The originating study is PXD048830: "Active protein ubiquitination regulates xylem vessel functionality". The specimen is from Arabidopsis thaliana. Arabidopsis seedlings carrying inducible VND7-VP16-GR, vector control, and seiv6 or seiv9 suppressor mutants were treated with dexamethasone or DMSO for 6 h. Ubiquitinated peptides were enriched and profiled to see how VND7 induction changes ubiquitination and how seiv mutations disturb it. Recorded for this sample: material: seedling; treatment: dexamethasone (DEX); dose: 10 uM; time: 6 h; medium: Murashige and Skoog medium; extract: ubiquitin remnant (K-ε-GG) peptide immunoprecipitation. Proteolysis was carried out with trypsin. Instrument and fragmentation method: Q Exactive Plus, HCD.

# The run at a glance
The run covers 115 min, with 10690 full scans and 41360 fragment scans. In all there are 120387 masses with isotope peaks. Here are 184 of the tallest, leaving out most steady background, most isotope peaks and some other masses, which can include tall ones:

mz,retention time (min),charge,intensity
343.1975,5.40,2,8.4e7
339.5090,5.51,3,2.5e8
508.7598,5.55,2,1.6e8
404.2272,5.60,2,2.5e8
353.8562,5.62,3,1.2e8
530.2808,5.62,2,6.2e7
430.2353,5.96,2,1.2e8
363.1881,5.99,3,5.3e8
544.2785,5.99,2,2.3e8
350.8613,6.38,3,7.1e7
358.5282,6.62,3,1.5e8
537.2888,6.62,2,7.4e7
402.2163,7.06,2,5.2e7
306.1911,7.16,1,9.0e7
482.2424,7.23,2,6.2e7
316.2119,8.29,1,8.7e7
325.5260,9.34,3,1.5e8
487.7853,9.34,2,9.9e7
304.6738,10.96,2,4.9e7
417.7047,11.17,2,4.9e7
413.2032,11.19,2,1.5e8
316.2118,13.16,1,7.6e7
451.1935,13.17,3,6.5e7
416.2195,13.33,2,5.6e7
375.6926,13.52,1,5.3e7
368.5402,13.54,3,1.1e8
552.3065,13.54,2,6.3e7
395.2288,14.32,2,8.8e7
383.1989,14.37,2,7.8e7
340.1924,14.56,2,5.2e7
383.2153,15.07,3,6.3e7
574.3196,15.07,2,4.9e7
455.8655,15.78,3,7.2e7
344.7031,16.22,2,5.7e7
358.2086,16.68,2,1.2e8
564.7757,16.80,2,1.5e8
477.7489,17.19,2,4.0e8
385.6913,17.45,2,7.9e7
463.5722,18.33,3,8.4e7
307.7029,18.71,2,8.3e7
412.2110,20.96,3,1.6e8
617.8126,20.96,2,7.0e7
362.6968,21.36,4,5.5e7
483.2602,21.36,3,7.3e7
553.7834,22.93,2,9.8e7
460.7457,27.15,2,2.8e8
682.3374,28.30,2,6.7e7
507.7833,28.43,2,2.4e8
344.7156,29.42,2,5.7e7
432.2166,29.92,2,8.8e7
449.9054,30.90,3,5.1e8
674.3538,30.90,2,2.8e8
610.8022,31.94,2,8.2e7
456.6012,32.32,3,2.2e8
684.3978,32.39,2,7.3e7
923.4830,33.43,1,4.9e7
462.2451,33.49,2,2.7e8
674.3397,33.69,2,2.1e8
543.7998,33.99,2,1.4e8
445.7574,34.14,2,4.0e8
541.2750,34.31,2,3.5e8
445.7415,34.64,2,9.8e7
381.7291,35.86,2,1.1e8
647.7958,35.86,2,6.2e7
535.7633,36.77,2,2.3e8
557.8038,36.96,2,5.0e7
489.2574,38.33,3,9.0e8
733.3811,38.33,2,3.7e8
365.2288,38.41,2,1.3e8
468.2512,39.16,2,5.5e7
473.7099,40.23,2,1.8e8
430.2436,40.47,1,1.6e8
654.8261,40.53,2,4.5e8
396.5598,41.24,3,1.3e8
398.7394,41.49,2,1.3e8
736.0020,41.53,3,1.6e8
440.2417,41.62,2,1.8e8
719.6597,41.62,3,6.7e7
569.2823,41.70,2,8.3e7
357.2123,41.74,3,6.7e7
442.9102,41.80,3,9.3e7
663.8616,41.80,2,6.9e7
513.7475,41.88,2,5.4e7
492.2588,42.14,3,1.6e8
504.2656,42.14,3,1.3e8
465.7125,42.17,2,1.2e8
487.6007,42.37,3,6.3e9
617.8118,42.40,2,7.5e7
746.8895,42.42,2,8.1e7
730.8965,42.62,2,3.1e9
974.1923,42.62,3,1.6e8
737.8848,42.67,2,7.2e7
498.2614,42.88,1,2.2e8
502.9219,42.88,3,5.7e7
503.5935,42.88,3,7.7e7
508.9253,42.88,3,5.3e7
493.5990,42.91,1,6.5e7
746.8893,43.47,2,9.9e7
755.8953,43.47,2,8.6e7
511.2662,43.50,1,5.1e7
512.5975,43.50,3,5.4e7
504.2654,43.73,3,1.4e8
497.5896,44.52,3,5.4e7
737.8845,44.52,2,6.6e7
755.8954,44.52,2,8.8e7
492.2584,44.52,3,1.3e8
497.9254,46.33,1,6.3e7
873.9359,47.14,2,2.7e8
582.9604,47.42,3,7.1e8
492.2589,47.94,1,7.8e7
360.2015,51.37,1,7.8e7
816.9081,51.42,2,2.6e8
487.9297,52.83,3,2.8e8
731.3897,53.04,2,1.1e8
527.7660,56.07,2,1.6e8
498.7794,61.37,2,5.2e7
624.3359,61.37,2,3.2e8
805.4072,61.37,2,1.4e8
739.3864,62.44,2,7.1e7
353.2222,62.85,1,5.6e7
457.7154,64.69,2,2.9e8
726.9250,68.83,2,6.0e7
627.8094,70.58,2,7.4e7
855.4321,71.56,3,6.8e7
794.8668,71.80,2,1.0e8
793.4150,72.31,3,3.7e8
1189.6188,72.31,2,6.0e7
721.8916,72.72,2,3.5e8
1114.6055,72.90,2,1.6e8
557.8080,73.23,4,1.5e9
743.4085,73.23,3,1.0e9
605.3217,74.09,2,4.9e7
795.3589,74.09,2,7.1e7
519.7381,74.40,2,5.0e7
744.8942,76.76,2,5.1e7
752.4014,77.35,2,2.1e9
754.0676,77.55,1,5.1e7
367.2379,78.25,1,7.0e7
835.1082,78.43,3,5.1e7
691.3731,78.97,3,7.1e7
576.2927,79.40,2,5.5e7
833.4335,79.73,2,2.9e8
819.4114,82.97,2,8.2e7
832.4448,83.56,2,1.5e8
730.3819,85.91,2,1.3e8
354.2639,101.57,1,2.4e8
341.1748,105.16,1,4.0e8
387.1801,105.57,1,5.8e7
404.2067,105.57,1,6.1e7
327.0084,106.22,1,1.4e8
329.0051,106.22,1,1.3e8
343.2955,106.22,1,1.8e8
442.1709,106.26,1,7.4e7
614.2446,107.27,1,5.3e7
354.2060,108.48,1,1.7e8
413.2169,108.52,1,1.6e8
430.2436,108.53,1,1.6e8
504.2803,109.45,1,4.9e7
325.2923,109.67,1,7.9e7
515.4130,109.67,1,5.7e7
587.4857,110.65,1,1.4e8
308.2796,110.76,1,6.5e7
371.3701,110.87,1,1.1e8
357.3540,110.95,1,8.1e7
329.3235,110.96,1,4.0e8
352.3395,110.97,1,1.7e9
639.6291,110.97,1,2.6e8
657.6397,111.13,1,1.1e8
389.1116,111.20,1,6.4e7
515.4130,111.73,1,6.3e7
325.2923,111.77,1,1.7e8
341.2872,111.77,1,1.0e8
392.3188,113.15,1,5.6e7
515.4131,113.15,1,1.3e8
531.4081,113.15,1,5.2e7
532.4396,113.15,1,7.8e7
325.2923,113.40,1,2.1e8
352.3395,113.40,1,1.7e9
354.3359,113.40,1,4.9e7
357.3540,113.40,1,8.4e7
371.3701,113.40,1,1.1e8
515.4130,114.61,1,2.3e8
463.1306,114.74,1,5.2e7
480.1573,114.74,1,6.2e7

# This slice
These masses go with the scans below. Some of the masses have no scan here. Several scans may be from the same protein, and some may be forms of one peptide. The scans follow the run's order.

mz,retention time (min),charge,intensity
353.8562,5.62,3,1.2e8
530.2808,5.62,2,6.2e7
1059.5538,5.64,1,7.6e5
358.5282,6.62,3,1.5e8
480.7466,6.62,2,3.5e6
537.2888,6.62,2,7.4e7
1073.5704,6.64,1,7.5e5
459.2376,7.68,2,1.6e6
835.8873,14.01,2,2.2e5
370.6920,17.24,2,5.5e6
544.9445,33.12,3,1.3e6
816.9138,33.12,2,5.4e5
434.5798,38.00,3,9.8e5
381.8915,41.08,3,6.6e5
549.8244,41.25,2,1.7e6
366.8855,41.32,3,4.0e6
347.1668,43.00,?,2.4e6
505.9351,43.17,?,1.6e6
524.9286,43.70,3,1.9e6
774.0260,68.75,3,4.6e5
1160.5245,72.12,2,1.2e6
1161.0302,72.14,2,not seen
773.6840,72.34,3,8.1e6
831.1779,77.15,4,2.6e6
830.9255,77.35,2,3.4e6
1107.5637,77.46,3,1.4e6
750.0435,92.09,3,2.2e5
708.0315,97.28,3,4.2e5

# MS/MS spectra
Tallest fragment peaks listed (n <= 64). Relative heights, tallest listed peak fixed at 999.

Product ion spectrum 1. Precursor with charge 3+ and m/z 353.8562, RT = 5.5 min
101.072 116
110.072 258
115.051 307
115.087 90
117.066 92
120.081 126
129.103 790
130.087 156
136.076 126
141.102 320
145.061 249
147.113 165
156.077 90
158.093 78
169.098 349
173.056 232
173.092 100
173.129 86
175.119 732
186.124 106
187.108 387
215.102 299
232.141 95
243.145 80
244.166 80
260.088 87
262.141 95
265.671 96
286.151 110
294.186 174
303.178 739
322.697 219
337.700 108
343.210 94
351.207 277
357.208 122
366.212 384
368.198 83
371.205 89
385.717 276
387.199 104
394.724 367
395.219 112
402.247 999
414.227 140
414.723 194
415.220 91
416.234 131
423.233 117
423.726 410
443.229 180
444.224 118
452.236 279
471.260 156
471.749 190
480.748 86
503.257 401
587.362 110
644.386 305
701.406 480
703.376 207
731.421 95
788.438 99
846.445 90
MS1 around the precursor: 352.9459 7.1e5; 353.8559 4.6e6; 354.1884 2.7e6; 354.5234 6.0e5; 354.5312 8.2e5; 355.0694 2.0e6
Peptide candidates:
  VDGSGK[GG]VQR, 0.99
From: Ubiquitin-ribosomal protein eS31z fusion protein (RPS27AA, P59271) (or a close relative)
Marked peaks:
- 101.07: immonium Q
- 117.07: int. GS-CO
- 145.06: int. GS
- 158.09: y1-NH3
- 173.06: int. DG
- 175.12: y1
- 187.11: a2
- 215.10: b2
- 260.09: int. DGS
- 286.15: y2-NH3
- 303.18: y2
- 322.70: y4²⁺
- 351.21: y5²⁺
- 385.72: y6-H2O²⁺
- 387.20: int. SGK[GG]
- 394.72: y6²⁺
- 402.25: y3
- 414.23: y7-H2O²⁺
- 414.72: y7-NH3²⁺
- 423.23: y7²⁺
- 443.23: b8²⁺
- 444.22: int. GSGK[GG]
- 480.75: y8²⁺
- 644.39: y4
- 701.41: y5
- 788.44: y6

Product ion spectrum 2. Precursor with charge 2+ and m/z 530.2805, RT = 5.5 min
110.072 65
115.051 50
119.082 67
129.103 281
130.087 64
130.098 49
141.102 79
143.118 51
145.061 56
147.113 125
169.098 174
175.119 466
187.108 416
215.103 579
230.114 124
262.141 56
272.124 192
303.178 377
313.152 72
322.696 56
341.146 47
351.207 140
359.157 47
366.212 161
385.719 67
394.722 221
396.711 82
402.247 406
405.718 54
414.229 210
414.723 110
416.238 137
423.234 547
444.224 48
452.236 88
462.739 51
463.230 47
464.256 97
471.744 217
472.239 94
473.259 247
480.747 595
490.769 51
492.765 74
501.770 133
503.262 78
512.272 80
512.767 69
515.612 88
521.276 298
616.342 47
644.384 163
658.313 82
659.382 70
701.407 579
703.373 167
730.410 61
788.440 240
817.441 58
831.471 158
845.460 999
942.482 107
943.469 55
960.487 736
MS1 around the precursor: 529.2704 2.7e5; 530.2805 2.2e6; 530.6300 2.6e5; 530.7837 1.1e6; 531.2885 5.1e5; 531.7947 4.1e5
The same neutral mass as scan 1, in a different charge state and at about the same time. Shared peaks include scan 1's y4, y4²⁺, y5, y5²⁺, y6, y6²⁺, y7²⁺ and y8²⁺.
Peptide candidates:
  VDGSGK[GG]VQR, 0.99
From: Ubiquitin-ribosomal protein eS31z fusion protein (RPS27AA, P59271) (or a close relative)
Marked peaks:
- 145.06: int. GS
- 175.12: y1
- 187.11: a2
- 215.10: b2
- 272.12: b3
- 303.18: y2
- 322.70: y4²⁺
- 341.15: b4-H2O
- 351.21: y5²⁺
- 359.16: b4
- 385.72: y6-H2O²⁺
- 394.72: y6²⁺
- 402.25: y3
- 414.23: y7-H2O²⁺
- 414.72: y7-NH3²⁺
- 423.23: y7²⁺
- 444.22: int. GSGK[GG]
- 471.74: y8-H2O²⁺
- 472.24: y8-NH3²⁺
- 480.75: y8²⁺
- 521.28: precursor-H2O²⁺
- 644.38: y4
- 658.31: b6
- 701.41: y5
- 788.44: y6
- 845.46: y7
- 942.48: y8-H2O
- 943.47: y8-NH3
- 960.49: y8

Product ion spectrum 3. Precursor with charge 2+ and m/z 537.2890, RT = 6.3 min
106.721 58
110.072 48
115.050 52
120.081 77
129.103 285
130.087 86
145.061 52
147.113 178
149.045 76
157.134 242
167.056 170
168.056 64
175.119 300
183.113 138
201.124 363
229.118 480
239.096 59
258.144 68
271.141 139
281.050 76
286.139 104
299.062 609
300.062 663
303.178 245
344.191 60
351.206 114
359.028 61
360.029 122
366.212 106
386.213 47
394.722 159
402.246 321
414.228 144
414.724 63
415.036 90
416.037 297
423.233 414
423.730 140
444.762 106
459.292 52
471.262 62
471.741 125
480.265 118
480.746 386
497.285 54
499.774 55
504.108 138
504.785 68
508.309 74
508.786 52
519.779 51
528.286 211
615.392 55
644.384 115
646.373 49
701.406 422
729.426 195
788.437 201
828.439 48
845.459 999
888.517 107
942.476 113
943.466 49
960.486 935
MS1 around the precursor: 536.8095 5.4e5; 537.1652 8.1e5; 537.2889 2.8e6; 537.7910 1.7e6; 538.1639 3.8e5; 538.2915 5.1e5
Peptide candidates:
  IDGSGK[GG]VQR, 0.99
From: Ubiquitin-ribosomal protein eS31x fusion protein (RPS27AC, P59233)
Marked peaks:
- 145.06: int. GS
- 175.12: y1
- 201.12: a2
- 229.12: b2
- 258.14: a3
- 286.14: b3
- 303.18: y2
- 351.21: y5²⁺
- 386.21: y6-NH3²⁺
- 394.72: y6²⁺
- 402.25: y3
- 414.23: y7-H2O²⁺
- 414.72: y7-NH3²⁺
- 423.23: y7²⁺
- 471.74: y8-H2O²⁺
- 480.75: y8²⁺
- 528.29: precursor-H2O²⁺
- 644.38: y4
- 701.41: y5
- 788.44: y6
- 828.44: y7-NH3
- 845.46: y7
- 942.48: y8-H2O
- 943.47: y8-NH3
- 960.49: y8

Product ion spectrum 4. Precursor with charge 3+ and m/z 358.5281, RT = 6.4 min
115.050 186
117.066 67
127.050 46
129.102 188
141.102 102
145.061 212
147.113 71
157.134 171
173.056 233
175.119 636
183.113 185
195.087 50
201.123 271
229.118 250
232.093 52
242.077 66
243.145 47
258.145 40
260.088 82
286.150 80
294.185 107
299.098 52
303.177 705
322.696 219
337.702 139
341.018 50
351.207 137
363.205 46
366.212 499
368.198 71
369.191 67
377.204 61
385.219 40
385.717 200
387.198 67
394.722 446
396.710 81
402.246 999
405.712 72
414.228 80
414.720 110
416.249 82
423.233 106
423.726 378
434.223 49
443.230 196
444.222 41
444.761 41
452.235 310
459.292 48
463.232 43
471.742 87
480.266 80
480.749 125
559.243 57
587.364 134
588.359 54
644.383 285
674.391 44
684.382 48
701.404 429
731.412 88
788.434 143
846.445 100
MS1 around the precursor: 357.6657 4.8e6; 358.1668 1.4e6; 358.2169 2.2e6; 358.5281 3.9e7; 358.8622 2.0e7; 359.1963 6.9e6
The same neutral mass as scan 3, in a different charge state and at about the same time. Recurring here: that scan's y3, y4, y5, y5²⁺, y6, y6²⁺, y7²⁺ and y8²⁺.
Peptide candidates:
  IDGSGK[GG]VQR, 0.99
From: Ubiquitin-ribosomal protein eS31x fusion protein (RPS27AC, P59233)
Marked peaks:
- 117.07: int. GS-CO
- 127.05: int. GS-H2O
- 145.06: int. GS
- 173.06: int. DG
- 175.12: y1
- 201.12: a2
- 229.12: b2
- 242.08: int. DGS-H2O
- 258.15: a3
- 260.09: int. DGS
- 286.15: y2-NH3
- 303.18: y2
- 322.70: y4²⁺
- 351.21: y5²⁺
- 369.19: int. SGK[GG]-H2O
- 385.22: y3-NH3
- 385.72: y6-H2O²⁺
- 387.20: int. SGK[GG]
- 394.72: y6²⁺
- 402.25: y3
- 414.23: y7-H2O²⁺
- 414.72: y7-NH3²⁺
- 423.23: y7²⁺
- 444.22: int. GSGK[GG]
- 471.74: y8-H2O²⁺
- 480.75: y8²⁺
- 644.38: y4
- 684.38: y5-NH3
- 701.40: y5
- 788.43: y6

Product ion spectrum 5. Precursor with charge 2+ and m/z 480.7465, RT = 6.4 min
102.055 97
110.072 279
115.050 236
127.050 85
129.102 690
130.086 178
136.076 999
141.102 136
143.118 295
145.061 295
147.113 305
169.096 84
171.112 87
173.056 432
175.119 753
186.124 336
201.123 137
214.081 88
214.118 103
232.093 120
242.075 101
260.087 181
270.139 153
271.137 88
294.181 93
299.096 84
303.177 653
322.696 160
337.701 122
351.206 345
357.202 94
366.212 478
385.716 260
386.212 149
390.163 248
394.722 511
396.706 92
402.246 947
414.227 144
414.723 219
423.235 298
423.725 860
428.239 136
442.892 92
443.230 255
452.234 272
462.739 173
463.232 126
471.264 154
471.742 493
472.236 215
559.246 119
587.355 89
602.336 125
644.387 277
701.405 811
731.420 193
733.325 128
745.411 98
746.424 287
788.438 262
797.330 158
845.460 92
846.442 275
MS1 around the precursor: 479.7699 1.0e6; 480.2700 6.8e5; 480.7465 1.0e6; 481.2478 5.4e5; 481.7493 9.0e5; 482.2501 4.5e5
Relative to scan 2, this peptide measures about 99.07 Da lighter. Shared peaks include scan 2's y4, y4²⁺, y5, y5²⁺, y6, y6²⁺, y7 and y7²⁺. Shifted by that mass: that scan's b3 to 173.06 (b2 here), b4 to 260.09 (b3 here), b6 to 559.25 (b5 here).
Peptide candidates:
  DGSGK[GG]VQR, 0.99
From: Ubiquitin-ribosomal protein eS31x fusion protein (RPS27AC, P59233) (or a close relative)
Marked peaks:
- 145.06: a2
- 173.06: b2
- 175.12: y1
- 232.09: a3
- 242.08: b3-H2O
- 260.09: b3
- 299.10: b4-H2O
- 303.18: y2
- 322.70: y4²⁺
- 351.21: y5²⁺
- 385.72: y6-H2O²⁺
- 386.21: y6-NH3²⁺
- 394.72: y6²⁺
- 402.25: y3
- 414.23: y7-H2O²⁺
- 414.72: y7-NH3²⁺
- 423.24: y7²⁺
- 471.74: precursor-H2O²⁺
- 472.24: precursor-NH3²⁺
- 559.25: b5
- 644.39: y4
- 701.41: y5
- 788.44: y6
- 845.46: y7

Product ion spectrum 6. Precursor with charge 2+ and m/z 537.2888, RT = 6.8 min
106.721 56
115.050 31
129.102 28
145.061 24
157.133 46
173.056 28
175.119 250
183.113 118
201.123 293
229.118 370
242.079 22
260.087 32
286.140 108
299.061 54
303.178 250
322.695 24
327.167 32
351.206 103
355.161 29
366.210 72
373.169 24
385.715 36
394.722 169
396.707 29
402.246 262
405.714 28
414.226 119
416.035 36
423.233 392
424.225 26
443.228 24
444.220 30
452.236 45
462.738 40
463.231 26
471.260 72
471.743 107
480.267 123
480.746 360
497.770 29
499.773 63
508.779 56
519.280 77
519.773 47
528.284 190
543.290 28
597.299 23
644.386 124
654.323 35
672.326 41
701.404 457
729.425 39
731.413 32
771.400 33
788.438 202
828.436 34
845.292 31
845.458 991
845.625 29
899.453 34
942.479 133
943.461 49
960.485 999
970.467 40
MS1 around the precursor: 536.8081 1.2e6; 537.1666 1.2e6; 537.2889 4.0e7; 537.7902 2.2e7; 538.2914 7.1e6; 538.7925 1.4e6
Same precursor as scan 3. Recurring here: that scan's y5, y5²⁺, y6, y6²⁺, y7, y7²⁺, y8 and y8²⁺.
Peptide candidates:
  IDGSGK[GG]VQR, 0.99
From: Ubiquitin-ribosomal protein eS31x fusion protein (RPS27AC, P59233)
Marked peaks:
- 145.06: int. GS
- 173.06: int. DG
- 175.12: y1
- 201.12: a2
- 229.12: b2
- 242.08: int. DGS-H2O
- 260.09: int. DGS
- 286.14: b3
- 303.18: y2
- 322.70: y4²⁺
- 351.21: y5²⁺
- 355.16: b4-H2O
- 373.17: b4
- 385.72: y6-H2O²⁺
- 394.72: y6²⁺
- 402.25: y3
- 414.23: y7-H2O²⁺
- 423.23: y7²⁺
- 444.22: int. GSGK[GG]
- 471.74: y8-H2O²⁺
- 480.75: y8²⁺
- 528.28: precursor-H2O²⁺
- 644.39: y4
- 654.32: b6-H2O
- 672.33: b6
- 701.40: y5
- 771.40: b7
- 788.44: y6
- 828.44: y7-NH3
- 845.46: y7
- 899.45: b8
- 942.48: y8-H2O
- 943.46: y8-NH3
- 960.49: y8

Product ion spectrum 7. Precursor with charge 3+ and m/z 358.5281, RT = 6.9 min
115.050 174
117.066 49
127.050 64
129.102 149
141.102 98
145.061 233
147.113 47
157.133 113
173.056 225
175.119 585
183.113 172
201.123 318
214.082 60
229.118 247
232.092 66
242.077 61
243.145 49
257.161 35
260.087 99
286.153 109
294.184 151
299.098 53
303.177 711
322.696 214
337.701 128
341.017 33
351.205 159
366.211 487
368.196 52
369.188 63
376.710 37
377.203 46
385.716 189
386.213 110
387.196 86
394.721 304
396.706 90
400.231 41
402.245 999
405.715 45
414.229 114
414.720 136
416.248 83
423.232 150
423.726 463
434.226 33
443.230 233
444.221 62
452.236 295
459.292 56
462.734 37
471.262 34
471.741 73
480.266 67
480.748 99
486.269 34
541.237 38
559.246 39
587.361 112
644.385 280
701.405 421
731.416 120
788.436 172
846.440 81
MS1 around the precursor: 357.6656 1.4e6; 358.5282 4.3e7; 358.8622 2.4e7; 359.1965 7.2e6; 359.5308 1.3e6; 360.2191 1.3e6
The same precursor as scan 4. Recurring here: scan 4's y4, y4²⁺, y5, y5²⁺, y6, y6²⁺, y7²⁺ and y8²⁺.
Peptide candidates:
  IDGSGK[GG]VQR, 0.99
From: Ubiquitin-ribosomal protein eS31x fusion protein (RPS27AC, P59233)
Marked peaks:
- 117.07: int. GS-CO
- 127.05: int. GS-H2O
- 145.06: int. GS
- 173.06: int. DG
- 175.12: y1
- 201.12: a2
- 229.12: b2
- 242.08: int. DGS-H2O
- 260.09: int. DGS
- 286.15: y2-NH3
- 303.18: y2
- 322.70: y4²⁺
- 351.21: y5²⁺
- 369.19: int. SGK[GG]-H2O
- 385.72: y6-H2O²⁺
- 386.21: y6-NH3²⁺
- 387.20: int. SGK[GG]
- 394.72: y6²⁺
- 402.25: y3
- 414.23: y7-H2O²⁺
- 414.72: y7-NH3²⁺
- 423.23: y7²⁺
- 444.22: int. GSGK[GG]
- 471.74: y8-H2O²⁺
- 480.75: y8²⁺
- 486.27: int. SGK[GG]V
- 644.39: y4
- 701.41: y5
- 788.44: y6

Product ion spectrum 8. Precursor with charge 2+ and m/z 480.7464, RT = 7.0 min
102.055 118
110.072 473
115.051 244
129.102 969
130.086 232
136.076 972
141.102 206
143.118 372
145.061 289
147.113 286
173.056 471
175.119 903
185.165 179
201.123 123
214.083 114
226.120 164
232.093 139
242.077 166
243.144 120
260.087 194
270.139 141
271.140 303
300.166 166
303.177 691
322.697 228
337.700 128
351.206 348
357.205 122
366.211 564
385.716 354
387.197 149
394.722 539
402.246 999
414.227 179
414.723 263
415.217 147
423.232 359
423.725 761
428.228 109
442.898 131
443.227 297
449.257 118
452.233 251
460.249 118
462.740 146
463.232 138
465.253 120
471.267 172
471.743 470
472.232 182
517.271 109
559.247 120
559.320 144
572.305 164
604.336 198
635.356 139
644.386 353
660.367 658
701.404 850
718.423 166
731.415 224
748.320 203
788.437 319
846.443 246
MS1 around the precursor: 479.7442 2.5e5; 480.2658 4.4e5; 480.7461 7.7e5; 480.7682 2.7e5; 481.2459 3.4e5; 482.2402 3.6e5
The same precursor as scan 5. The peaks in common include scan 5's y3, y4, y4²⁺, y5, y5²⁺, y6, y6²⁺ and y7²⁺.
Peptide candidates:
  DGSGK[GG]VQR, 0.99
From: Ubiquitin-ribosomal protein eS31x fusion protein (RPS27AC, P59233) (or a close relative)
Marked peaks:
- 145.06: a2
- 173.06: b2
- 175.12: y1
- 232.09: a3
- 242.08: b3-H2O
- 260.09: b3
- 300.17: int. GK[GG]
- 303.18: y2
- 322.70: y4²⁺
- 351.21: y5²⁺
- 385.72: y6-H2O²⁺
- 387.20: int. SGK[GG]
- 394.72: y6²⁺
- 402.25: y3
- 414.23: y7-H2O²⁺
- 414.72: y7-NH3²⁺
- 423.23: y7²⁺
- 471.74: precursor-H2O²⁺
- 472.23: precursor-NH3²⁺
- 559.25: b5
- 644.39: y4
- 701.40: y5
- 788.44: y6

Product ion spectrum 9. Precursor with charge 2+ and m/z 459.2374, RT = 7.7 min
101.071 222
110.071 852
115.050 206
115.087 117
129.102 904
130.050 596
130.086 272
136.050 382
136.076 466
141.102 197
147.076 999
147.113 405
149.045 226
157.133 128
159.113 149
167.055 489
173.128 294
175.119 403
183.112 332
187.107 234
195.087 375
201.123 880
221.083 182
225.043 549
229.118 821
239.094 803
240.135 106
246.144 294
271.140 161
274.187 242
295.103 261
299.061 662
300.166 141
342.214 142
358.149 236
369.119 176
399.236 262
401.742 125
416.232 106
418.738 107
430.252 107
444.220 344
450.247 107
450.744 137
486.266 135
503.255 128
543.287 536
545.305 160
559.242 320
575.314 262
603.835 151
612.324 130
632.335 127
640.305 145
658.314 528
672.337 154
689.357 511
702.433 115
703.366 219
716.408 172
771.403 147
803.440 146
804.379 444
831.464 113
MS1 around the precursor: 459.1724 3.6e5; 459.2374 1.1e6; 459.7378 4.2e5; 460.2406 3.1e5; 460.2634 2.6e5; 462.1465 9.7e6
Relative to scan 4, this peptide measures about 156.10 Da lighter. Shared peaks include that scan's b2. Moved by the same mass: that scan's y2 to 147.08 (y1 here), y3 to 246.14 (y2 here), y5 to 545.31 (y4 here), y6 to 632.34 (y5 here).
Peptide candidates:
  IDGSGK[GG]VQ, 0.99
From: Ubiquitin-ribosomal protein eS31x fusion protein (RPS27AC, P59233)
Marked peaks:
- 101.07: immonium Q
- 130.05: y1-NH3
- 147.08: y1
- 201.12: a2
- 229.12: b2
- 246.14: y2
- 399.24: int. GK[GG]V
- 444.22: int. GSGK[GG]
- 486.27: int. SGK[GG]V
- 545.31: y4
- 632.34: y5
- 689.36: y6
- 771.40: b7
- 804.38: y7

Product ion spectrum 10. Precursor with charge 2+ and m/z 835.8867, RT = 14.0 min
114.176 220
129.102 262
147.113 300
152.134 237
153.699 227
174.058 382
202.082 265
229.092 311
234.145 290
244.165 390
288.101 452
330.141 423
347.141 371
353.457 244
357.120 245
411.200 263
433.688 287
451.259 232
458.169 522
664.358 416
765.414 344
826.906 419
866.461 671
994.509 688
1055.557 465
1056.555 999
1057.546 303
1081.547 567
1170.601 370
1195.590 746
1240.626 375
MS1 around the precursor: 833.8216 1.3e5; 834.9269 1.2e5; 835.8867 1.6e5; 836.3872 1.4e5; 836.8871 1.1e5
Peptide candidates:
  [Acetyl]-MNSTNSGATTSTK[GG]SK, 0.99
From: hypothetical protein (AT9943_LOCUS8653, A0A7G2EFW8)
Marked peaks:
- 129.10: y1-H2O
- 147.11: y1
- 174.06: b1
- 202.08: int. NS
- 234.15: y2
- 288.10: b2
- 330.14: int. NSGA
- 347.14: a3
- 357.12: b3-H2O
- 458.17: b4-H2O
- 664.36: y5
- 765.41: y6
- 866.46: y7
- 994.51: y9
- 1081.55: y10
- 1195.59: y11

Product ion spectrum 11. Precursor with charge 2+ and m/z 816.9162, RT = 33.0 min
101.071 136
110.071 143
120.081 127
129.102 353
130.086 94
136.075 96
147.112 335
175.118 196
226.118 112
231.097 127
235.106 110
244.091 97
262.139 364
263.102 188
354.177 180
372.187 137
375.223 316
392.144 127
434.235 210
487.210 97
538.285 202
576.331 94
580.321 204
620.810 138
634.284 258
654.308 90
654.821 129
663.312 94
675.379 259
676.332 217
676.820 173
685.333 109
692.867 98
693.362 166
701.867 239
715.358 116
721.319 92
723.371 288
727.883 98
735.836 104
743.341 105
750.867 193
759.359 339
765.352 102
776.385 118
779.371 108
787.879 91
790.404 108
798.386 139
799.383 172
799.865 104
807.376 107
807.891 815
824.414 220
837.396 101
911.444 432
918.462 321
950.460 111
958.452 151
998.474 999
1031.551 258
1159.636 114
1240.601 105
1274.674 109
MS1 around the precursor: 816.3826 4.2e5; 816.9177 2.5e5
Peptide candidates:
  TEQDKLQDQISTAR, 0.99
From: Magnesium-chelatase subunit ChlI-1, chloroplastic (CHLI1, P16127)
Marked peaks:
- 101.07: immonium Q
- 175.12: y1
- 231.10: b2
- 372.19: int. QDK
- 434.24: y4
- 580.32: y10²⁺
- 675.38: y6
- 685.33: b12-H2O²⁺
- 692.87: y12-H2O²⁺
- 693.36: y12-NH3²⁺
- 701.87: y12²⁺
- 715.36: b6
- 790.40: y7
- 918.46: y8
- 958.45: b8
- 1031.55: y9
- 1159.64: y10
- 1274.67: y11

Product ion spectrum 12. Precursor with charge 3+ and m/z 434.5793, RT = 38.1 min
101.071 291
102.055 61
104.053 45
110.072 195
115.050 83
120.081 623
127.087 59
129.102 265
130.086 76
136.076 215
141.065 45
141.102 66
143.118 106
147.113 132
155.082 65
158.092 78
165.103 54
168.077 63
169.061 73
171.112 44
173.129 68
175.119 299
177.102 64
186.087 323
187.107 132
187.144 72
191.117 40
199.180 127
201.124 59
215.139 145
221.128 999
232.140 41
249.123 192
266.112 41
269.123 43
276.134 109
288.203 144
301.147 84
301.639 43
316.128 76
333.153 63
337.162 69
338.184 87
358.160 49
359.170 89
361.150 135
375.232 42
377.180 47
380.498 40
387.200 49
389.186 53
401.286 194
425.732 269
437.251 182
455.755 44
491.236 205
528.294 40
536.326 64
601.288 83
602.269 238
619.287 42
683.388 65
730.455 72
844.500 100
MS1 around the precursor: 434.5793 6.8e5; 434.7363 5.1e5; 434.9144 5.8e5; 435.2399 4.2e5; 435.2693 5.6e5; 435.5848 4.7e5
Peptide candidates:
  LEDVNSK[GG]LLR with an M+1 precursor, 0.90
From: Ubiquitin-activating enzyme E1 2 (UBA2, P92974)
Marked peaks:
- 102.06: immonium E
- 158.09: y1-NH3
- 175.12: y1
- 215.14: a2
- 288.20: y2
- 358.16: b3
- 401.29: y3
- 730.46: y5
- 844.50: y6

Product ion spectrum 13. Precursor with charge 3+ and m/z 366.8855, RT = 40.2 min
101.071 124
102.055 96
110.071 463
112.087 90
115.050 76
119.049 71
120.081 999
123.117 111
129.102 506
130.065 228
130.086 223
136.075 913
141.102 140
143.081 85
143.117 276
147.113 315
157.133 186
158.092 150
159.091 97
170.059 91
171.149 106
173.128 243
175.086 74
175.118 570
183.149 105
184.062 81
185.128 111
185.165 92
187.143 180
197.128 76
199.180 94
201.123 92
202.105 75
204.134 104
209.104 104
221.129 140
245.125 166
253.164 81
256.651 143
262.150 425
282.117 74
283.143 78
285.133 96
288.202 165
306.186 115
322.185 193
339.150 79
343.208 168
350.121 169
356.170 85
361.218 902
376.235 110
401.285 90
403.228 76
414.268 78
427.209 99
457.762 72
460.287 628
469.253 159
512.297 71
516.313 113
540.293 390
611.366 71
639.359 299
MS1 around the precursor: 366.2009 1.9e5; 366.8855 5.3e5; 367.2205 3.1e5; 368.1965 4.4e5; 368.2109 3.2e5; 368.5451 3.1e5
Peptide candidates:
  LAHFAVVVSR, 0.99
From: 26S proteasome non-ATPase regulatory subunit 13 homolog B (RPN9B, Q8GYA6) (or a close relative)
Marked peaks:
- 110.07: immonium H
- 112.09: immonium R-NH3
- 120.08: immonium F
- 157.13: a2
- 158.09: y1-NH3
- 175.12: y1
- 185.13: b2
- 209.10: int. AH
- 245.13: y2-NH3
- 262.15: y2
- 285.13: int. HF
- 322.19: b3
- 343.21: y3-H2O
- 356.17: int. AHF
- 361.22: y3
- 427.21: int. AHFA
- 457.76: y8²⁺
- 460.29: y4
- 469.25: b4
- 512.30: a5
- 540.29: b5
- 611.37: a6
- 639.36: b6

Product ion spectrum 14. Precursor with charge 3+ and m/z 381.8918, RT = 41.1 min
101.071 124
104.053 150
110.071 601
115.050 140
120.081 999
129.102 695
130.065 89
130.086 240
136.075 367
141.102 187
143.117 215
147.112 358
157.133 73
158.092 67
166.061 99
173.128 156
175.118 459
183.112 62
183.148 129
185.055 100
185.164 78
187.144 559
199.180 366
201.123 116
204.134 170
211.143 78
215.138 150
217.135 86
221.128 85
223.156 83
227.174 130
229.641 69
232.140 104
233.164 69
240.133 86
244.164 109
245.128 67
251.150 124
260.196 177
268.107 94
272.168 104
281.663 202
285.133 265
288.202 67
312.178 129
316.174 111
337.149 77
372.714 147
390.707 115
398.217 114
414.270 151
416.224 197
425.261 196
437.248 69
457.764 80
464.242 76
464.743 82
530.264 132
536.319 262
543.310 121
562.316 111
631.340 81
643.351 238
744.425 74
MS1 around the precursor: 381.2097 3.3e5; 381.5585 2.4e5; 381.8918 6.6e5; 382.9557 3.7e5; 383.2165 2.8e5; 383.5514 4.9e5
Peptide candidates: no peptide assigned

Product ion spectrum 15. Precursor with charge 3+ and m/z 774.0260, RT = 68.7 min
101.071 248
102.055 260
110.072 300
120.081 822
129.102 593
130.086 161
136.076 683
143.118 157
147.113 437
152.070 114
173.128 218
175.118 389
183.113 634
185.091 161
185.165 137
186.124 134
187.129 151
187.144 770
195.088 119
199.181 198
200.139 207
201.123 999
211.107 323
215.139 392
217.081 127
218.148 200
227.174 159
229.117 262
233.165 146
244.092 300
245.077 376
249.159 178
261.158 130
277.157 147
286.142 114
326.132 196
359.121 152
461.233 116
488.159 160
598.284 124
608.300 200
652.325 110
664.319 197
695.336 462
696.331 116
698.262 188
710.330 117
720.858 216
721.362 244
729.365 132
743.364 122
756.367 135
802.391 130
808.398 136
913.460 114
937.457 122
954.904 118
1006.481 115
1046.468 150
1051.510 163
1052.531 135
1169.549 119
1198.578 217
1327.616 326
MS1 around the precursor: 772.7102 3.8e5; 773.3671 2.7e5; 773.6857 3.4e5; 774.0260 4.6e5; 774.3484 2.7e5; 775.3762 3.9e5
Peptide candidates:
  EVDENEYIEFSK[GG]NFNEAK with an M+1 precursor, 0.90
From: Probable phospholipid-transporting ATPase 11 (ALA11, Q9SAF5)
Marked peaks:
- 102.06: a1
- 120.08: immonium F
- 129.10: y1-H2O
- 130.09: y1-NH3
- 136.08: immonium Y
- 147.11: y1
- 200.14: y2-H2O
- 201.12: a2
- 211.11: b2-H2O
- 218.15: y2
- 229.12: b2
- 326.13: b3-H2O
- 461.23: y4
- 488.16: int. DENE
- 608.30: y5
- 664.32: y10²⁺
- 698.26: b6-H2O
- 720.86: y11²⁺
- 721.36: y11²⁺ M+1
- 802.39: y12²⁺
- 1051.51: y8
- 1198.58: y9
- 1327.62: y10

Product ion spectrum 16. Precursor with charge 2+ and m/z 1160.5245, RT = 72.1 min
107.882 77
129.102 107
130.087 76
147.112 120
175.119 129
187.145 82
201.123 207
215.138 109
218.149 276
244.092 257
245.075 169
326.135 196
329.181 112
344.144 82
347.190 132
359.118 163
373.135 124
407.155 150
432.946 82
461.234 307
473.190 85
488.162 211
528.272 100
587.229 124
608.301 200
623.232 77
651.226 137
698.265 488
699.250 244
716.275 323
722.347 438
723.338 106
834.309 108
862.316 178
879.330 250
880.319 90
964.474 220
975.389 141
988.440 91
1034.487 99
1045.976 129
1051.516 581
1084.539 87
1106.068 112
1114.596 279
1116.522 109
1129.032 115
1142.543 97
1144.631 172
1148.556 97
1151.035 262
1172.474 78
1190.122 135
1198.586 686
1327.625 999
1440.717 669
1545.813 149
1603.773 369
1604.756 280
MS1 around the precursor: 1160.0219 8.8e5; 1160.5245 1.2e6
Peptide candidates:
  EVDENEYIEFSK[GG]NFNEAK with an M+1 precursor, 0.99
From: Probable phospholipid-transporting ATPase 11 (ALA11, Q9SAF5)
Marked peaks:
- 129.10: y1-H2O
- 130.09: y1-NH3
- 147.11: y1
- 201.12: a2
- 218.15: y2
- 244.09: int. EN
- 245.08: int. DE
- 326.14: b3-H2O
- 329.18: y3-H2O
- 344.14: b3
- 347.19: y3
- 359.12: int. DEN
- 373.14: int. ENE
- 407.16: int. NEY
- 461.23: y4
- 473.19: b4
- 488.16: int. DENE
- 587.23: b5
- 608.30: y5
- 698.27: b6-H2O
- 699.25: b6-NH3
- 716.28: b6
- 722.35: y6
- 862.32: b7-NH3
- 879.33: b7
- 964.47: y7
- 975.39: b8-NH3
- 988.44: y15²⁺
- 1034.49: y8-NH3
- 1045.98: y16²⁺
- 1051.52: y8
- 1151.04: precursor-H2O²⁺
- 1198.59: y9
- 1327.63: y10
- 1440.72: y11
- 1603.77: y12

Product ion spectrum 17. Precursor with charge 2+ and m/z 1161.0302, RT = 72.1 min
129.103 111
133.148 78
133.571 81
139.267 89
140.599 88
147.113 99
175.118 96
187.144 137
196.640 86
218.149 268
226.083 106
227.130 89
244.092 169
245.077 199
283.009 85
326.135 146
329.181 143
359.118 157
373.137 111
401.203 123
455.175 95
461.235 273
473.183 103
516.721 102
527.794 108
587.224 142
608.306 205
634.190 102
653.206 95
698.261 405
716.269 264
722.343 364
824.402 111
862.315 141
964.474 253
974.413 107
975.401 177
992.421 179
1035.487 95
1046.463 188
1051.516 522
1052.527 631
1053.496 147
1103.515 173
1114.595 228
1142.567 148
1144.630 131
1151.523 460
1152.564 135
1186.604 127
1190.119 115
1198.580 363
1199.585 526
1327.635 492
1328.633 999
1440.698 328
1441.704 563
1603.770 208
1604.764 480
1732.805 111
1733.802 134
Peptide candidates:
  EVDENEYIEFSK[GG]NFNEAK with an M+2 precursor, 0.99
From: Probable phospholipid-transporting ATPase 11 (ALA11, Q9SAF5)
Marked peaks:
- 129.10: y1-H2O
- 147.11: y1
- 218.15: y2
- 226.08: int. EN-H2O
- 244.09: int. EN
- 245.08: int. DE
- 326.14: b3-H2O
- 329.18: y3-H2O
- 359.12: int. DEN
- 373.14: int. ENE
- 455.18: b4-H2O
- 461.24: y4
- 473.18: b4
- 587.22: b5
- 608.31: y5
- 698.26: b6-H2O
- 716.27: b6
- 722.34: y6
- 862.32: b7-NH3
- 964.47: y7
- 974.41: b8-H2O
- 975.40: b8-NH3
- 992.42: b8
- 1051.52: y8
- 1052.53: y8 M+1
- 1151.52: precursor-NH3²⁺
- 1198.58: y9
- 1199.59: y9 M+1
- 1327.64: y10
- 1328.63: y10 M+1
- 1440.70: y11
- 1441.70: y11 M+1
- 1603.77: y12
- 1604.76: y12 M+1
- 1732.81: y13
- 1733.80: y13 M+1

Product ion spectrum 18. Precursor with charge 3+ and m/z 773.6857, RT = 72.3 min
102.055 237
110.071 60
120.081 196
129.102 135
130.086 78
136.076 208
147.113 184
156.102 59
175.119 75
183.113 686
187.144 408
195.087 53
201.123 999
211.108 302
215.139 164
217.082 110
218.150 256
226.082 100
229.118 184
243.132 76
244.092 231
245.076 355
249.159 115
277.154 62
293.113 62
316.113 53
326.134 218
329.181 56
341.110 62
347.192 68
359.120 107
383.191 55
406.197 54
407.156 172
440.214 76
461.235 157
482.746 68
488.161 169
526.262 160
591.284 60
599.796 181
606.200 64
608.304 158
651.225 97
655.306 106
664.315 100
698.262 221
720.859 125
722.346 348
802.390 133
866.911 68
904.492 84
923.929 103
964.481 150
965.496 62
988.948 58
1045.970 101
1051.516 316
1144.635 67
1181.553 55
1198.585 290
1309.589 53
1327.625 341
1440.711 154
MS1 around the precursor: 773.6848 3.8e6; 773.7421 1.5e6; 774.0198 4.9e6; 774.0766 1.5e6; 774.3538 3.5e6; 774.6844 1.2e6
Peptide candidates:
  EVDENEYIEFSK[GG]NFNEAK, 0.99
From: Probable phospholipid-transporting ATPase 11 (ALA11, Q9SAF5)
Marked peaks:
- 102.06: a1
- 120.08: immonium F
- 129.10: y1-H2O
- 130.09: y1-NH3
- 136.08: immonium Y
- 147.11: y1
- 201.12: a2
- 211.11: b2-H2O
- 215.14: int. IE-CO
- 217.08: int. DE-CO
- 218.15: y2
- 226.08: int. EN-H2O
- 229.12: b2
- 243.13: int. IE
- 244.09: int. EN
- 245.08: int. DE
- 249.16: int. YI-CO
- 277.15: int. YI
- 293.11: int. EY
- 326.13: b3-H2O
- 329.18: y3-H2O
- 341.11: int. DEN-H2O
- 347.19: y3
- 359.12: int. DEN
- 406.20: int. EYI
- 407.16: int. NEY
- 461.24: y4
- 482.75: y7²⁺
- 488.16: int. DENE
- 526.26: y8²⁺
- 591.28: int. FSK[GG]N
- 599.80: y9²⁺
- 608.30: y5
- 655.31: y10-H2O²⁺
- 664.32: y10²⁺
- 698.26: b6-H2O
- 720.86: y11²⁺
- 722.35: y6
- 802.39: y12²⁺
- 866.91: y13²⁺
- 923.93: y14²⁺
- 964.48: y7
- 1045.97: y16²⁺
- 1051.52: y8
- 1181.55: y9-NH3
- 1198.59: y9
- 1327.63: y10
- 1440.71: y11

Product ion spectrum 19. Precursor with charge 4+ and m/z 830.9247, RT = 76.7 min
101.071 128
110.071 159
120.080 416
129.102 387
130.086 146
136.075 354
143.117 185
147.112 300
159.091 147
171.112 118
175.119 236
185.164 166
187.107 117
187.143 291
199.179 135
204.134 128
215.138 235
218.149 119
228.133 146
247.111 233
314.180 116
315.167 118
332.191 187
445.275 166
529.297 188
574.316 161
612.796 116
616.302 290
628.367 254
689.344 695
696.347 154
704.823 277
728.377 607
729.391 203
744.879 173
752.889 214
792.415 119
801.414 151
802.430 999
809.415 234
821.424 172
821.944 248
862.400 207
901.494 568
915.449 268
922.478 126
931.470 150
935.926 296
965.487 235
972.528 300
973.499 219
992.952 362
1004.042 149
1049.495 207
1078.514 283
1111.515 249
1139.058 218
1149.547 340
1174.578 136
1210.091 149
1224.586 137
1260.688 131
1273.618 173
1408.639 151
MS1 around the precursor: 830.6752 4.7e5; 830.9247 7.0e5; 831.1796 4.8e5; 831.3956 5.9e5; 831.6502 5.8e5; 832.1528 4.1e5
Peptide candidates:
  KDATIVTDEK[GG]ATTLSTASVDDAAVIDELNAK with an M+1 precursor, 0.99
From: Ubiquitin-activating enzyme E1 2 (UBA2, P92974)
Marked peaks:
- 129.10: y1-H2O
- 130.09: y1-NH3
- 147.11: y1
- 218.15: y2
- 314.18: y3-H2O
- 315.17: b3
- 332.19: y3
- 445.28: y4
- 529.30: b5
- 574.32: y5
- 628.37: b6
- 689.34: y6
- 744.88: b13²⁺
- 792.42: b14-H2O²⁺
- 801.41: b14²⁺
- 802.43: y7
- 901.49: y8
- 922.48: b17-NH3²⁺
- 965.49: b18-H2O²⁺
- 972.53: y9
- 1139.06: b21²⁺
- 1174.58: b22²⁺
- 1210.09: b23²⁺
- 1273.62: y12

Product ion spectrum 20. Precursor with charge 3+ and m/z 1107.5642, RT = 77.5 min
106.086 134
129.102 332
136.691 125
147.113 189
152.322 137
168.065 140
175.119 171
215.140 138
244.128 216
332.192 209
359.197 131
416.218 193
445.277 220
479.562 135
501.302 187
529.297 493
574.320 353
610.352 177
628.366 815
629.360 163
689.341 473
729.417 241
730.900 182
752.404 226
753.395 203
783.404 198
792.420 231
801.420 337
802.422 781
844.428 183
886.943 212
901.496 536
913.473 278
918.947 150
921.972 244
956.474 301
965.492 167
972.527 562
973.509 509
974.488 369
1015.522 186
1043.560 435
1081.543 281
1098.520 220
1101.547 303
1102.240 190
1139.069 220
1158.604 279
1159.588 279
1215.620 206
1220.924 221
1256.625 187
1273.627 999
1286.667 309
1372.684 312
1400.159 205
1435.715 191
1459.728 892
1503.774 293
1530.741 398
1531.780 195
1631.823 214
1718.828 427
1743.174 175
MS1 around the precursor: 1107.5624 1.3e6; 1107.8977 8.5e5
Peptide candidates:
  KDATIVTDEK[GG]ATTLSTASVDDAAVIDELNAK with an M+1 precursor, 0.99
From: Ubiquitin-activating enzyme E1 2 (UBA2, P92974)
Marked peaks:
- 129.10: y1-H2O
- 147.11: y1
- 215.14: int. TI
- 244.13: b2
- 332.19: y3
- 416.22: b4
- 445.28: y4
- 501.30: a5
- 529.30: b5
- 574.32: y5
- 610.35: b6-H2O
- 628.37: b6
- 689.34: y6
- 729.42: b7
- 792.42: b14-H2O²⁺
- 801.42: b14²⁺
- 802.42: y7
- 844.43: b8
- 886.94: b16-NH3²⁺
- 901.50: y8
- 921.97: b17-H2O²⁺
- 956.47: b9-NH3
- 965.49: b18-H2O²⁺
- 972.53: y9
- 974.49: b18²⁺
- 1015.52: b19-NH3²⁺
- 1043.56: y10
- 1081.54: b20²⁺
- 1101.55: precursor-NH3³⁺
- 1139.07: b21²⁺
- 1158.60: y11
- 1215.62: b10
- 1256.63: y12-NH3
- 1273.63: y12
- 1286.67: b11
- 1372.68: y13
- 1459.73: y14
- 1530.74: y15
- 1631.82: y16
- 1718.83: y17

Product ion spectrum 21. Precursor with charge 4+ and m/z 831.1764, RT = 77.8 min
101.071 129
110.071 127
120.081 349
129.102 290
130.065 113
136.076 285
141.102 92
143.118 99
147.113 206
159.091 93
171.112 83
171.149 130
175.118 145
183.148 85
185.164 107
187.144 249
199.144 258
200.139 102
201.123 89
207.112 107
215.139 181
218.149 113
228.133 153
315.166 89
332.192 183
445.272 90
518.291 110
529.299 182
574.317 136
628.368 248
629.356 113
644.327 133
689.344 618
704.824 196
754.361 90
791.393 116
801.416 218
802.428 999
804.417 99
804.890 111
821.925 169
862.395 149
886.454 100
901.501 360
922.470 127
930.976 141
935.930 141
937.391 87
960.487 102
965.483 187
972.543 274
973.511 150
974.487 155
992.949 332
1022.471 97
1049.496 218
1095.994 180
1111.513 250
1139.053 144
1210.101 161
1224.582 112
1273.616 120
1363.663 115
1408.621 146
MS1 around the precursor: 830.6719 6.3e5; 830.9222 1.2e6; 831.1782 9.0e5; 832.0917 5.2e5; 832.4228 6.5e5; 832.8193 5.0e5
Peptide candidates:
  KDATIVTDEK[GG]ATTLSTASVDDAAVIDELNAK with an M+2 precursor, 0.99
From: Ubiquitin-activating enzyme E1 2 (UBA2, P92974)
Marked peaks:
- 129.10: y1-H2O
- 143.12: int. AV-CO
- 147.11: y1
- 171.11: int. AV
- 187.14: int. TI-CO
- 200.14: y2-H2O
- 201.12: y2-NH3
- 215.14: int. TI
- 218.15: y2
- 228.13: int. LN
- 315.17: b3
- 332.19: y3
- 445.27: y4
- 529.30: b5
- 574.32: y5
- 628.37: b6
- 689.34: y6
- 801.42: b14²⁺
- 802.43: y7
- 886.45: b16-H2O²⁺
- 901.50: y8
- 922.47: b17-NH3²⁺
- 930.98: b17²⁺
- 965.48: b18-H2O²⁺
- 972.54: y9
- 974.49: b18²⁺
- 1139.05: b21²⁺
- 1210.10: b23²⁺
- 1273.62: y12

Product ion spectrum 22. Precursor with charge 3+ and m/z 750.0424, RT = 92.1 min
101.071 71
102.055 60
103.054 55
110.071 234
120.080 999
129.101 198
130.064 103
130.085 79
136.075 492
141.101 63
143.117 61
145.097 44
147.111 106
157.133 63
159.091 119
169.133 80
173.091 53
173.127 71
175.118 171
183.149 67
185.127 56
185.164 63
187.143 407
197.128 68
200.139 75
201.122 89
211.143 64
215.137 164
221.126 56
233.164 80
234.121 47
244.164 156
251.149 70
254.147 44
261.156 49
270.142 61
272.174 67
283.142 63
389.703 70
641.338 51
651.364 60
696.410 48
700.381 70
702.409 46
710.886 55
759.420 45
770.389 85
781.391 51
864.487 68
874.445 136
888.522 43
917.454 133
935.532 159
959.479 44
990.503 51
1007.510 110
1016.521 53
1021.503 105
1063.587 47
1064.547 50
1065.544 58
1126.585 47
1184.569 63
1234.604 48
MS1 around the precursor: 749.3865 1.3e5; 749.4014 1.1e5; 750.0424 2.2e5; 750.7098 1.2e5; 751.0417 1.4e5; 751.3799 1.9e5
Peptide candidates:
  FHPIFQFFYFDSVESLPK, 0.90
From: Ubiquitin-activating enzyme E1 2 (UBA2, P92974)
Marked peaks:
- 101.07: immonium Q
- 102.06: immonium E
- 110.07: immonium H
- 120.08: immonium F
- 129.10: y1-H2O
- 130.09: y1-NH3
- 136.08: immonium Y
- 147.11: y1
- 173.13: int. SL-CO
- 183.15: int. PI-CO
- 201.12: int. SL
- 211.14: int. PI
- 233.16: int. IF-CO
- 244.16: y2
- 261.16: int. IF
- 759.42: y7
- 770.39: b6
- 874.45: y8
- 917.45: b7
- 1021.50: y9
- 1064.55: b8
- 1065.54: b8 M+1
- 1184.57: y10

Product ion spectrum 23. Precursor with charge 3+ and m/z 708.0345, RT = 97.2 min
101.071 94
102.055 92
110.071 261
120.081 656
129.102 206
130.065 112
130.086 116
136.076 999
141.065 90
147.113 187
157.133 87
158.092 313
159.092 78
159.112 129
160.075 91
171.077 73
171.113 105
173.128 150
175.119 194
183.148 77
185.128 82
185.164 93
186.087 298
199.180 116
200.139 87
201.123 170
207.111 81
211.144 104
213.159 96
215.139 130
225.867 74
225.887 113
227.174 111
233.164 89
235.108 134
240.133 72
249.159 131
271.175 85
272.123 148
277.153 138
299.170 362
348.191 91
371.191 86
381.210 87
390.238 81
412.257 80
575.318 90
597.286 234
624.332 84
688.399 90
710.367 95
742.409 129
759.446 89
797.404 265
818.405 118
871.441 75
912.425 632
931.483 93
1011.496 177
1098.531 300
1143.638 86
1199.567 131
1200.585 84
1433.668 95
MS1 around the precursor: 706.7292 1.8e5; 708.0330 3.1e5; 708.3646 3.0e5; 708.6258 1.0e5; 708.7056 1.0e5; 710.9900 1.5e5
Peptide candidates:
  NALLYLAYTSVDSLSESFK with an M+1 precursor, 0.99
From: 26S proteasome non-ATPase regulatory subunit 13 homolog B (RPN9B, Q8GYA6)
Marked peaks:
- 102.06: immonium E
- 120.08: immonium F
- 129.10: y1-H2O
- 130.09: y1-NH3
- 136.08: immonium Y
- 147.11: y1
- 157.13: int. AL-CO
- 158.09: a2
- 173.13: int. SL-CO
- 185.13: int. AL
- 186.09: b2
- 199.18: int. LL-CO
- 201.12: int. SL
- 207.11: int. AY-CO
- 227.17: int. LL
- 235.11: int. AY
- 271.18: a3
- 277.15: y2-NH3
- 299.17: b3
- 348.19: int. YLA
- 381.21: y3
- 390.24: int. LLY
- 412.26: b4
- 575.32: b5
- 597.29: y5
- 688.40: b6
- 710.37: y6
- 742.41: b7-NH3
- 759.45: b7
- 797.40: y7
- 912.43: y8
- 1011.50: y9
- 1098.53: y10
- 1199.57: y11
- 1433.67: y13

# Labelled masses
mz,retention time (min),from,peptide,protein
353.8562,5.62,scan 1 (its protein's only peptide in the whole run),VDGSGK[GG]VQR,RPS27AA (or a close relative) (rests on one peptide)
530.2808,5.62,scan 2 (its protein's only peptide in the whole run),VDGSGK[GG]VQR,RPS27AA (or a close relative) (rests on one peptide)
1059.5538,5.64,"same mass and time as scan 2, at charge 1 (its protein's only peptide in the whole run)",VDGSGK[GG]VQR,RPS27AA (or a close relative) (rests on one peptide)
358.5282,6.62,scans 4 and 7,IDGSGK[GG]VQR,RPS27AC
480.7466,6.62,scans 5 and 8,DGSGK[GG]VQR,RPS27AC (or a close relative)
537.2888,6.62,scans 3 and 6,IDGSGK[GG]VQR,RPS27AC
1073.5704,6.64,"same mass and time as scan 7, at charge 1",IDGSGK[GG]VQR,RPS27AC
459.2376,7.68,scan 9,IDGSGK[GG]VQ,RPS27AC
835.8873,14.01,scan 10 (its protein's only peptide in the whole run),[Acetyl]-MNSTNSGATTSTK[GG]SK,hypothetical protein (A0A7G2EFW8) (rests on one peptide)
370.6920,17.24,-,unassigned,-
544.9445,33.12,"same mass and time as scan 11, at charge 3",TEQDKLQDQISTAR,CHLI1
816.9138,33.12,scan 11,TEQDKLQDQISTAR,CHLI1
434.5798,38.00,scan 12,LEDVNSK[GG]LLR with an M+1 precursor,UBA2
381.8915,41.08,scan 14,unassigned,-
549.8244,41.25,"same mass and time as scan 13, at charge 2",LAHFAVVVSR,RPN9B (or a close relative)
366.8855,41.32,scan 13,LAHFAVVVSR,RPN9B (or a close relative)
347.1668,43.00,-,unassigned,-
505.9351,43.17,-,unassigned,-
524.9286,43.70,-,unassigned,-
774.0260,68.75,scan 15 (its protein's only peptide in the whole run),EVDENEYIEFSK[GG]NFNEAK with an M+1 precursor,ALA11 (rests on one peptide)
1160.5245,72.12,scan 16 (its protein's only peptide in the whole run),EVDENEYIEFSK[GG]NFNEAK with an M+1 precursor,ALA11 (rests on one peptide)
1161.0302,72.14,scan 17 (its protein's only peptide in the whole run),EVDENEYIEFSK[GG]NFNEAK with an M+2 precursor,ALA11 (rests on one peptide)
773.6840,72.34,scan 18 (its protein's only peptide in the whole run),EVDENEYIEFSK[GG]NFNEAK,ALA11 (rests on one peptide)
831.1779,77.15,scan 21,KDATIVTDEK[GG]ATTLSTASVDDAAVIDELNAK with an M+2 precursor,UBA2
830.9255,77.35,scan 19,KDATIVTDEK[GG]ATTLSTASVDDAAVIDELNAK with an M+1 precursor,UBA2
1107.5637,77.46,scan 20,KDATIVTDEK[GG]ATTLSTASVDDAAVIDELNAK with an M+1 precursor,UBA2
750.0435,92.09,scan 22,FHPIFQFFYFDSVESLPK,UBA2
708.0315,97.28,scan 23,NALLYLAYTSVDSLSESFK with an M+1 precursor,RPN9B

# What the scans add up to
- Scans 3, 4, 5, 6, 7, 8 and 9: 3 peptides of Ubiquitin-ribosomal protein eS31x fusion protein (RPS27AC, P59233). These scans cover residues 108-116 of its 157 residues. 1 of the peptides could also come from a close relative.
- Scans 12, 19, 20, 21 and 22: 3 peptides of Ubiquitin-activating enzyme E1 2 (UBA2, P92974). These scans cover residues 398-407, 440-457 and 828-858 of its 1077 residues.
- Scans 13 and 23: 2 peptides of 26S proteasome non-ATPase regulatory subunit 13 homolog B (RPN9B, Q8GYA6). These scans cover residues 75-84 and 180-198 of its 386 residues. 1 of the peptides could also come from a close relative.